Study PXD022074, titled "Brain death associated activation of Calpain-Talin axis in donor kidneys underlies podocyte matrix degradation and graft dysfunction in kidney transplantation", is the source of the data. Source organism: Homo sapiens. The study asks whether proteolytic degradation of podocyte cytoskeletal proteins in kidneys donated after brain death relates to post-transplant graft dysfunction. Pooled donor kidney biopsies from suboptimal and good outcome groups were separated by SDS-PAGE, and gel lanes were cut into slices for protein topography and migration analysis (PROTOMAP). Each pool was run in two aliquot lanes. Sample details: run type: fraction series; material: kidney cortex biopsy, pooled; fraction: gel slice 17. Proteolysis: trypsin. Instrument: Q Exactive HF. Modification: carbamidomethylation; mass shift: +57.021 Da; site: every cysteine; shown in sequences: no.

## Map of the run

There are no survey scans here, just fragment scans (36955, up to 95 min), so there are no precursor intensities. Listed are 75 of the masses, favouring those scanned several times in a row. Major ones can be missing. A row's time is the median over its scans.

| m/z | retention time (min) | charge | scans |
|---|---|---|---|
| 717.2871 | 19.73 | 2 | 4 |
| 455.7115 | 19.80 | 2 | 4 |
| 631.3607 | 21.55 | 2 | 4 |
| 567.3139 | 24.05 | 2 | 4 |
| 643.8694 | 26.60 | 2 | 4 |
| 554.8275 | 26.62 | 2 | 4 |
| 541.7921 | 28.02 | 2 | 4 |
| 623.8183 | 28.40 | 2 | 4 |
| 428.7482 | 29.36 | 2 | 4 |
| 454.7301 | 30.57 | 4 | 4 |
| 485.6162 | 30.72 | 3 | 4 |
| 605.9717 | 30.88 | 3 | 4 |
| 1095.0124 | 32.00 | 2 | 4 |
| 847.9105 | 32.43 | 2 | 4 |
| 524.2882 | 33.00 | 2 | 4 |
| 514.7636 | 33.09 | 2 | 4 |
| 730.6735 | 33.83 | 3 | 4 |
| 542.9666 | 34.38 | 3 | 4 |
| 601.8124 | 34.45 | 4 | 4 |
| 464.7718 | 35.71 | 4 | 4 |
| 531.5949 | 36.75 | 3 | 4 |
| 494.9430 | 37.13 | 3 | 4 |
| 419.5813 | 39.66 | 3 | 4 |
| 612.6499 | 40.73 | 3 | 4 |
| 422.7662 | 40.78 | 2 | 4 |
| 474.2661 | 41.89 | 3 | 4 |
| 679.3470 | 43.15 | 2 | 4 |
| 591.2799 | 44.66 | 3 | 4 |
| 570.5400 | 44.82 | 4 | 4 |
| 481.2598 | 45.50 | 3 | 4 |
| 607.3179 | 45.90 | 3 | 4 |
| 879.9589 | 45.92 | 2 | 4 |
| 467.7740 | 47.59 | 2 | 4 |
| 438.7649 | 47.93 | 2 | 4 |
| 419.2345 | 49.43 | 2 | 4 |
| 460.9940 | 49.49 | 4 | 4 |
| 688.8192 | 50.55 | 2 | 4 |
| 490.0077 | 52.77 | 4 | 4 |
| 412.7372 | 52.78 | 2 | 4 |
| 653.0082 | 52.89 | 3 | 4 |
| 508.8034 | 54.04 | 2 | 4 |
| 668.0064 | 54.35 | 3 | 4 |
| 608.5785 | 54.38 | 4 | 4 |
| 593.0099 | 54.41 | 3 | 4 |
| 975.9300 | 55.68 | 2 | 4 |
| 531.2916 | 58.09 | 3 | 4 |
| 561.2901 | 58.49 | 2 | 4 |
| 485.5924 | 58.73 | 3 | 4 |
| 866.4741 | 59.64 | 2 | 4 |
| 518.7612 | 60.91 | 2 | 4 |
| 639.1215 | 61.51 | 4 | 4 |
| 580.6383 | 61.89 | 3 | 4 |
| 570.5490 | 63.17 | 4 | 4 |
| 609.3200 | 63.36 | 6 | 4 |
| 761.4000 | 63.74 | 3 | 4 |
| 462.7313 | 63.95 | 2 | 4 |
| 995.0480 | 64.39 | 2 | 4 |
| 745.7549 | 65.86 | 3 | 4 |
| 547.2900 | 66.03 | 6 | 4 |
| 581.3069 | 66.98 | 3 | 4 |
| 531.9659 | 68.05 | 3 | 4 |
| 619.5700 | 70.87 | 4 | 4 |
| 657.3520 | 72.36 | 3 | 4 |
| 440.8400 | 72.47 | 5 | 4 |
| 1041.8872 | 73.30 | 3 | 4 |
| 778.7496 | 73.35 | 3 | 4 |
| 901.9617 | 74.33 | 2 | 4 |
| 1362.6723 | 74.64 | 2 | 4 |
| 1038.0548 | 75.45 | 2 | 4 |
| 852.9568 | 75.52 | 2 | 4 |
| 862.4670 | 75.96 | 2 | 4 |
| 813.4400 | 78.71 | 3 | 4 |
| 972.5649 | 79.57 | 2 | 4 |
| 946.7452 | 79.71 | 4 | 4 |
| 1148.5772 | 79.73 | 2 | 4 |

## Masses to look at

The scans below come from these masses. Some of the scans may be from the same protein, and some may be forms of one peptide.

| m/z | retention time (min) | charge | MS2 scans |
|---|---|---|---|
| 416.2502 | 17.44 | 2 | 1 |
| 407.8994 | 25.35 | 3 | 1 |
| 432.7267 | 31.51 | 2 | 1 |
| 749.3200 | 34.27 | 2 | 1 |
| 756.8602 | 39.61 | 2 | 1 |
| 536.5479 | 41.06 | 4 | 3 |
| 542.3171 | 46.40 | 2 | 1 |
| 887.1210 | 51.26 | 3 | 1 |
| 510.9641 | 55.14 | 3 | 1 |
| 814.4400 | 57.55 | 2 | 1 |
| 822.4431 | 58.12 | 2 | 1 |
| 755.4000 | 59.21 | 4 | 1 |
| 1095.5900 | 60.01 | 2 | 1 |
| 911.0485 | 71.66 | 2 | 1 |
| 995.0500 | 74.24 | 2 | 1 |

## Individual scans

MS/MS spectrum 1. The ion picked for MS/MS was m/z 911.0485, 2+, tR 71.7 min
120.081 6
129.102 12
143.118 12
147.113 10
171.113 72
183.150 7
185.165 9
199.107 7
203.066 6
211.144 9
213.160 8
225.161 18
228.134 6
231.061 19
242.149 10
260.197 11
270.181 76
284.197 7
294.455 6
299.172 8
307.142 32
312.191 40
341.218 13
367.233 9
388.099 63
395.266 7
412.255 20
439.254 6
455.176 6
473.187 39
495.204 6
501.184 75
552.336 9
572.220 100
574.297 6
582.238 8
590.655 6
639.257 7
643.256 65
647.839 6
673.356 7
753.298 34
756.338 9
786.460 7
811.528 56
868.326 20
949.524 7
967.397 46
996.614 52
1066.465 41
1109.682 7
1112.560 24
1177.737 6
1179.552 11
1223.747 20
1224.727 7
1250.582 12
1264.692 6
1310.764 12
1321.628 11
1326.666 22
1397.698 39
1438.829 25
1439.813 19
Putative peptide: VAVLGASGGIGQPLS(fo)LLLK
Match probability: 0.85
Competing matches: none close
Fragment assignments:
129.102  y1-H2O+
143.118  a2+
147.113  y1+
171.113  b2+
228.134  int(GGI)
242.149  int(LGA)
260.197  y2+
270.181  b3+
284.197  int(AVL)
299.172  int(IGQ)
341.218  int(AVLG)
439.254  int(PLS(fo)L)
552.336  int(PLS(fo)LL)
811.528  y7+
996.614  y9+
1109.682  y10+
1223.747  y12+
1310.764  y13+
1438.829  y15+

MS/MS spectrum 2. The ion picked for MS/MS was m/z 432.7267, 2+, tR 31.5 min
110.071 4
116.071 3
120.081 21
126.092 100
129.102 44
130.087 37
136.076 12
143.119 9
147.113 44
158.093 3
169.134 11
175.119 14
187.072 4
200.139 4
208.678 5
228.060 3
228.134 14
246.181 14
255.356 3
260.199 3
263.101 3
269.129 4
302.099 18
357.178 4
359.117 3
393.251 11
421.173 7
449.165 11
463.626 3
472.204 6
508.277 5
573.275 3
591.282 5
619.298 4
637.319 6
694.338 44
Putative peptide: (ac)-KGEDFVK
Match probability: 0.80
Competing matches: K(ac)GEDFVK [0.10]
Same sequence; the site is what is uncertain.
Fragment assignments, taking the likeliest candidate:
120.081  imm F
129.102  y1-H2O+
130.087  y1-NH3+
143.119  a1+
147.113  y1+
187.072  int(GE)
200.139  a2+
228.134  b2+
246.181  y2+
263.101  int(DF)
302.099  int(GED)
357.178  b3+
393.251  y3+
449.165  int(GEDF)
472.204  b4+
508.277  y4+
637.319  y5+
694.338  y6+

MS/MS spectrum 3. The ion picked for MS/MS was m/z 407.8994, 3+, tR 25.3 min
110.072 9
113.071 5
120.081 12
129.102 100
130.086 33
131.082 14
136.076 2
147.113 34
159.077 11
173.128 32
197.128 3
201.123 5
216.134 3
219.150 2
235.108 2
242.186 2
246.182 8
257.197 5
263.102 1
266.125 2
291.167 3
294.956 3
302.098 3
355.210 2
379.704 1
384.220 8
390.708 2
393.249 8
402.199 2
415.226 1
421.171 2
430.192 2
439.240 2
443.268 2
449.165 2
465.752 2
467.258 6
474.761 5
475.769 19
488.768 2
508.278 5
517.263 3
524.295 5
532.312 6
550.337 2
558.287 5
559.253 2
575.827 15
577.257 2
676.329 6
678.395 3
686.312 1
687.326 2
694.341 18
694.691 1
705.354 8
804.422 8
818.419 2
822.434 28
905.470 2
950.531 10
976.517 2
Putative peptide: ASIKKGEDFVK
Match probability: 0.99
Competing matches: none close
Fragment assignments:
120.081  imm F
129.102  y1-H2O+
130.086  y1-NH3+
131.082  a2+
147.113  y1+
159.077  b2+
173.128  int(SI-CO)
197.128  y3++
201.123  int(SI)
235.108  int(DF-CO)
242.186  int(IK)
246.182  y2+
257.197  int(KK)
263.102  int(DF)
302.098  int(GED)
355.210  y9+++
384.220  y10+++
393.249  y3+
415.226  b8++
430.192  int(KGED)
449.165  int(GEDF)
467.258  y8-NH3++
475.769  y8++
508.278  y4+
532.312  y9++
575.827  y10++
676.329  y6-H2O+
694.341  y6+
804.422  y7-H2O+
822.434  y7+
950.531  y8+
976.517  b9+

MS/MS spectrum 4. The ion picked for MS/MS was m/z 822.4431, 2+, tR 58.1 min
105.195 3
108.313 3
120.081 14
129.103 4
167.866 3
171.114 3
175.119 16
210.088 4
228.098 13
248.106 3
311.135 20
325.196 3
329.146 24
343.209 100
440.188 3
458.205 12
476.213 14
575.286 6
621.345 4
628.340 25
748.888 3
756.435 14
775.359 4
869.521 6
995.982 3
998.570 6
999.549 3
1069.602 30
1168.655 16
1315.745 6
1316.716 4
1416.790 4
Putative peptide: (ac)-ANTFVAELKGLDPAR
Match probability: 0.85
Competing matches: none close
Fragment assignments:
120.081  imm F
171.114  int(VA)
175.119  y1+
210.088  b2-H2O+
228.098  b2+
311.135  b3-H2O+
325.196  y3-H2O+
329.146  b3+
343.209  y3+
458.205  b4-H2O+
476.213  b4+
575.286  b5+
628.340  y6+
756.435  y7+
775.359  b7+
869.521  y8+
998.570  y9+
1069.602  y10+
1168.655  y11+
1315.745  y12+
1416.790  y13+

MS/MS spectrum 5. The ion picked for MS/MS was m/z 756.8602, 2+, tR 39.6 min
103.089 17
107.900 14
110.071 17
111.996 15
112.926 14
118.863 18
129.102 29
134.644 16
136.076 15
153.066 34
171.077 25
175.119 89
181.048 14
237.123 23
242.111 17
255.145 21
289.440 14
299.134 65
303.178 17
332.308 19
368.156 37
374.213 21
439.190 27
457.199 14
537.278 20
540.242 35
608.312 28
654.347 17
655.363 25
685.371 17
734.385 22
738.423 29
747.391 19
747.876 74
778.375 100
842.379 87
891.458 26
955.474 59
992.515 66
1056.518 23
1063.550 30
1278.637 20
Putative peptide: (ac)-AGAGSATLSM(ox)AYAGAR
Match probability: 0.90
Competing matches: none close
Fragment assignments:
136.076  imm Y
153.066  b2-H2O+
171.077  b2+
175.119  y1+
242.111  b3+
299.134  b4+
303.178  y3+
368.156  b5-H2O+
374.213  y4+
439.190  b6-H2O+
457.199  b6+
537.278  y5+
540.242  b7-H2O+
608.312  y6+
842.379  y8+
955.474  y9+
992.515  y10-CH4SO+
1056.518  y10+
1063.550  y11-CH4SO+
1278.637  y14-CH4SO+

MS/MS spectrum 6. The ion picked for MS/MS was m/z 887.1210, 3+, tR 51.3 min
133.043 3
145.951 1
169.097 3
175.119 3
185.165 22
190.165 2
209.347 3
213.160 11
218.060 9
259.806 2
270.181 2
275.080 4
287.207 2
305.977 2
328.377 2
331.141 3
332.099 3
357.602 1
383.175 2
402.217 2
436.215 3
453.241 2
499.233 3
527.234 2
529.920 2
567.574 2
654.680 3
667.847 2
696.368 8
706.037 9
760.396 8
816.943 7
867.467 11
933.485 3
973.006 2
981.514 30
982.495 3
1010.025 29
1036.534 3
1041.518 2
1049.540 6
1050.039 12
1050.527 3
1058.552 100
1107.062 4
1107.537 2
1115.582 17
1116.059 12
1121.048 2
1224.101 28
Putative peptide: VLGCNPGPMTLQGTNTYLVGTGPRR
Match probability: 0.90
Competing matches: none close
Fragment assignments:
133.043  imm C(cam)
175.119  y1+
185.165  a2+
213.160  b2+
218.060  int(GC)
270.181  b3+
275.080  int(CN)
331.141  int(LGC)
332.099  int(GCN)
383.175  int(PGPM)
696.368  y13++
760.396  y14++
816.943  y15++
867.467  y16++
973.006  y18-NH3++
981.514  y18++
1010.025  y19++
1049.540  y20-H2O++
1050.039  y20-NH3++
1058.552  y20++
1107.062  y21-NH3++
1115.582  y21++
1224.101  y23++

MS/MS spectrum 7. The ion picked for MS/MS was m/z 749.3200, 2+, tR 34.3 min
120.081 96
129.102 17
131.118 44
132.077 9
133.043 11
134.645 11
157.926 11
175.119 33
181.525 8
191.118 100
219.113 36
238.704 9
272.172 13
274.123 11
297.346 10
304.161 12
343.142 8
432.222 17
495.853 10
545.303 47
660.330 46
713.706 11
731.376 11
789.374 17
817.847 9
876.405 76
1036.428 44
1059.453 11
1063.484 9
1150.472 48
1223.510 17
Putative peptide: AFENCSEDLQER
Match probability: 0.99
Competing matches: none close
Fragment assignments:
120.081  imm F
133.043  imm C(cam)
175.119  y1+
191.118  a2+
219.113  b2+
304.161  y2+
432.222  y3+
545.303  y4+
660.330  y5+
789.374  y6+
876.405  y7+
1036.428  y8+
1150.472  y9+

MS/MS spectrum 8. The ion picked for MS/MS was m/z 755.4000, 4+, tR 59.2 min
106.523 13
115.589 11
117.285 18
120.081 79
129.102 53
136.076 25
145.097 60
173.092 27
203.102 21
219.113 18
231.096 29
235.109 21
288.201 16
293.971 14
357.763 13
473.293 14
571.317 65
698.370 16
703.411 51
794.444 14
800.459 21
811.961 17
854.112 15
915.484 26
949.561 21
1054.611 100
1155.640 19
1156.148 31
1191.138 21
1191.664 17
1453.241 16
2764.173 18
Putative peptide: TATESFASDPILYRPVAVALDTKGPEIR picked at isotope +1
Match probability: 0.35
Competing matches: none close
Fragment assignments:
120.081  imm F
136.076  imm Y
145.097  a2+
173.092  b2+
203.102  int(TE-CO)
219.113  int(FA)
231.096  int(TE)
235.109  int(SF)
288.201  y2+
571.317  y5+
703.411  y19+++
794.444  y22+++
800.459  y7+
915.484  y8+
1054.611  y19++
1155.640  y21++
1156.148  y21++ M+1

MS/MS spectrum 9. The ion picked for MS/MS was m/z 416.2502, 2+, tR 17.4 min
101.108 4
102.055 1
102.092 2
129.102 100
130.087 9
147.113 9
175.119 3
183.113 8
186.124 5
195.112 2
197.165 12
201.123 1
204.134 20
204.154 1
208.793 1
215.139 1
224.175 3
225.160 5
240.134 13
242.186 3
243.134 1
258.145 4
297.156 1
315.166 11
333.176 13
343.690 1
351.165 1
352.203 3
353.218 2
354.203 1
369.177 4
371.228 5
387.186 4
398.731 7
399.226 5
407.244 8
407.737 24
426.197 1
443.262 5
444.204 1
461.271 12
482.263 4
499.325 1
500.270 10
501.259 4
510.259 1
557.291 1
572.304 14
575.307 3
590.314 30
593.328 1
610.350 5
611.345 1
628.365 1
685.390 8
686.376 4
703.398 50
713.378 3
Putative peptide: KLEKEGK
Match probability: 0.99
Competing matches: none close
Fragment assignments:
101.108  a1+
102.055  imm E
129.102  y1-H2O+
130.087  y1-NH3+
147.113  y1+
186.124  y2-H2O+
204.134  y2+
215.139  int(LE-CO)
224.175  b2-H2O+
225.160  b2-NH3+
240.134  int(EK-H2O)
242.186  b2+
243.134  int(LE)
258.145  int(EK)
315.166  y3-H2O+
333.176  y3+
343.690  y6-NH3++
352.203  y6++
353.218  b3-H2O+
354.203  b3-NH3+
369.177  int(EKE-H2O)
371.228  b3+
387.186  int(EKE)
407.244  parent-H2O++
407.737  parent-NH3++
443.262  y4-H2O+
461.271  y4+
499.325  b4+
500.270  int(LEKE)
572.304  y5-H2O+
590.314  y5+
610.350  b5-H2O+
611.345  b5-NH3+
628.365  b5+
685.390  b6+
686.376  y6-NH3+
703.398  y6+

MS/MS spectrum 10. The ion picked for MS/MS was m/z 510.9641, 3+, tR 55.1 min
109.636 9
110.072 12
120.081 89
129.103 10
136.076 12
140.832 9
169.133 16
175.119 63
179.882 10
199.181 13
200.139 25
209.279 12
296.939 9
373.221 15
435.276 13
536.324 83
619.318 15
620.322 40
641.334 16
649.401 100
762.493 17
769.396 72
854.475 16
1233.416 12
Putative peptide: NIREQQILTLFR
Match probability: 0.99
Competing matches: none close
Fragment assignments:
120.081  imm F
175.119  y1+
200.139  a2+
435.276  y3+
536.324  y4+
641.334  b5+
649.401  y5+
762.493  y6+
769.396  b6+

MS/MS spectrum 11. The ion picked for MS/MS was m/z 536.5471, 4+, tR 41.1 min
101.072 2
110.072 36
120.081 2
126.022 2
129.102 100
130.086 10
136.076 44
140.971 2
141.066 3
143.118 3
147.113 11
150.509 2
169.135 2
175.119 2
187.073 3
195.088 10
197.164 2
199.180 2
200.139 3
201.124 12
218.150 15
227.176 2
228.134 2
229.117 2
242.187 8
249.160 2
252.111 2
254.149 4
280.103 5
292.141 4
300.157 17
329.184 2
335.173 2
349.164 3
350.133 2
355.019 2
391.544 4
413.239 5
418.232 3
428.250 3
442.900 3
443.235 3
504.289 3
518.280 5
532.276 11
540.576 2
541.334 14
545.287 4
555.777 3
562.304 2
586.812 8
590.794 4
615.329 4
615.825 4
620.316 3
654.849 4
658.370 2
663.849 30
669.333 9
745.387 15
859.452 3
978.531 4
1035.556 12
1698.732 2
Putative peptide: IKADIIYPGHGPVIHNAEAK
Match probability: 0.99
Competing matches: none close
Fragment assignments:
110.072  imm H
129.102  y1-H2O+
130.086  y1-NH3+
136.076  imm Y
147.113  y1+
187.073  int(AD)
195.088  int(GH)
199.180  int(II-CO)
200.139  y2-H2O+
201.124  y2-NH3+
218.150  y2+
227.176  int(II)
229.117  int(DI)
242.187  b2+
252.111  int(HN)
254.149  int(GPV)
292.141  int(PGH)
300.157  int(ADI)
329.184  y3-H2O+
335.173  y6++
349.164  int(PGHG)
391.544  y11+++
413.239  int(ADII)
418.232  y4+
428.250  b4+
442.900  y13+++
443.235  y13+++ M+1
518.280  y10++
532.276  y5+
541.334  b5+
545.287  int(PGHGPV)
586.812  y11++
615.329  y12++
615.825  y12++ M+1
654.849  y13-H2O++
663.849  y13++
669.333  y6+
745.387  y14++
978.531  y9+
1035.556  y10+

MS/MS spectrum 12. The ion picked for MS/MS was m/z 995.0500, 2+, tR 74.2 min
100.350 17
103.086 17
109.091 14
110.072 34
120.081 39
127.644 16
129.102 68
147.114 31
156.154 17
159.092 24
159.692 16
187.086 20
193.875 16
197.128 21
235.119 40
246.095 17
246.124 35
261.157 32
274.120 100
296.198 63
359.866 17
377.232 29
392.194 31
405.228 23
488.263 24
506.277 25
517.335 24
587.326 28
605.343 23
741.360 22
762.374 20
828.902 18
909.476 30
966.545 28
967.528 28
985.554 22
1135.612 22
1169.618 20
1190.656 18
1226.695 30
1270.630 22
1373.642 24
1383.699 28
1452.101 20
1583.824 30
Putative peptide: unidentified

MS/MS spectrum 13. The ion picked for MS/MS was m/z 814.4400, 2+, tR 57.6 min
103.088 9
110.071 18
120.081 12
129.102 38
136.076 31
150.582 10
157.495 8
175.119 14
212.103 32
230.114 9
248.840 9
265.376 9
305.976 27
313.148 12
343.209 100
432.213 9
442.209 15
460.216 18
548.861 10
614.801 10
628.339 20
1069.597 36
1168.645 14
Compared with scan 4, the neutral mass is about 16.01 Da lighter. Shared peaks include scan 4's y1+, y3+, y6+, y10+ and y11+. Moved by the same mass: that scan's b3+ to 313.148, b4+ to 460.216.
Putative peptide: (+26)-ANTFVAELKGLDPAR
Match probability: 0.85
Competing matches: none close
Fragment assignments:
120.081  imm F
175.119  y1+
212.103  b2+
313.148  b3+
343.209  y3+
442.209  b4-H2O+
460.216  b4+
628.339  y6+
1069.597  y10+
1168.645  y11+

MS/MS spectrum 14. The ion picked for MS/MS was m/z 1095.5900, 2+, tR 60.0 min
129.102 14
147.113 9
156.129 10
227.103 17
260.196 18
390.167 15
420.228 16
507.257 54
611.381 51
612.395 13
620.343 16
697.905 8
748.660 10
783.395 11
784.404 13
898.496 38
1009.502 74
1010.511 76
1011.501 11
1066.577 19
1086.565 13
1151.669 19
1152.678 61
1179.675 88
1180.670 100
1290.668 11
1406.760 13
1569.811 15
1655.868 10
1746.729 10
Putative peptide: RILIDTGEPAIPEYISCLK picked at isotope +2
Match probability: 0.99
Competing matches: none close
Fragment assignments:
129.102  y1-H2O+
147.113  y1+
227.103  int(EP)
260.196  y2+
390.167  int(PEY)
420.228  y3+
507.257  y4+
611.381  b5+
620.343  y5+
783.395  y6+
784.404  y6+ M+1
898.496  b8+
1009.502  y8+
1010.511  y8+ M+1
1066.577  b10+
1151.669  a11+
1152.678  a11+ M+1
1179.675  b11+
1180.670  b11+ M+1
1290.668  y11+

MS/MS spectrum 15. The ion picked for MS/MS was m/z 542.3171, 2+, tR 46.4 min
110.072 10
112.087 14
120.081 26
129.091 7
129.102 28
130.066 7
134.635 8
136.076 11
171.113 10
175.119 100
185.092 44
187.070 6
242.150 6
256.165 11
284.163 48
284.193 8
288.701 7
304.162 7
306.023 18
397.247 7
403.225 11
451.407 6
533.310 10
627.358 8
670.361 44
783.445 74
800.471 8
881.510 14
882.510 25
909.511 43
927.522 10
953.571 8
Putative peptide: (ac)-AAVLQRVER
Match probability: 0.99
Competing matches: none close
Fragment assignments:
112.087  imm R-NH3
171.113  int(AV)
175.119  y1+
185.092  b2+
242.150  int(LQ)
256.165  a3+
284.163  b3+
304.162  y2+
397.247  b4+
403.225  y3+
533.310  parent-H2O++
670.361  y5-NH3+
783.445  y6-NH3+
800.471  y6+
882.510  y7-NH3+
909.511  b8+
953.571  y8-NH3+

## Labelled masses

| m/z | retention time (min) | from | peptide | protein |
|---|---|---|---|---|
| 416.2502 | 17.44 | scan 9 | KLEKEGK | LACTB2 |
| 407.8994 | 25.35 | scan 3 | ASIKKGEDFVK | MDH2 |
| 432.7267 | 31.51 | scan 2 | (ac)-KGEDFVK (site uncertain) | MDH2 |
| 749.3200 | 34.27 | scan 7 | AFENCSEDLQER | CBR3 |
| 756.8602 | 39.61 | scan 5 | (ac)-AGAGSATLSM(ox)AYAGAR | MDH2 |
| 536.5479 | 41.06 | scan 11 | IKADIIYPGHGPVIHNAEAK | LACTB2 |
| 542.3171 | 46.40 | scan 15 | (ac)-AAVLQRVER | LACTB2 |
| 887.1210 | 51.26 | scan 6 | VLGCNPGPMTLQGTNTYLVGTGPRR | LACTB2 |
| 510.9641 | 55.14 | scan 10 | NIREQQILTLFR | LACTB2 |
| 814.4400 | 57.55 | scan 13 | (+26)-ANTFVAELKGLDPAR | MDH2 |
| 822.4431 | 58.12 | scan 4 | (ac)-ANTFVAELKGLDPAR | MDH2 |
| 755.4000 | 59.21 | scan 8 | TATESFASDPILYRPVAVALDTKGPEIR picked at isotope +1 (only a guess) | PKM, if the peptide is right |
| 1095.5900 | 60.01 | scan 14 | RILIDTGEPAIPEYISCLK picked at isotope +2 | LACTB2 |
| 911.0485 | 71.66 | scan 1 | VAVLGASGGIGQPLS(fo)LLLK | MDH2 |
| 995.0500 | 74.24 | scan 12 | unknown | - |

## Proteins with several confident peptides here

- Scans 1, 2, 3, 4, 5 and 13: 5 peptides of Malate dehydrogenase, mitochondrial (MDH2, P40926). These scans cover residues 27-45, 177-191, 242-257 and 325-335 of its 338 residues.
- Scans 6, 9, 10, 11, 14 and 15: 6 peptides of Endoribonuclease LACTB2 (LACTB2, Q53H82). These scans cover residues 2-10, 18-60, 190-209, 218-229 and 267-273 of its 288 residues.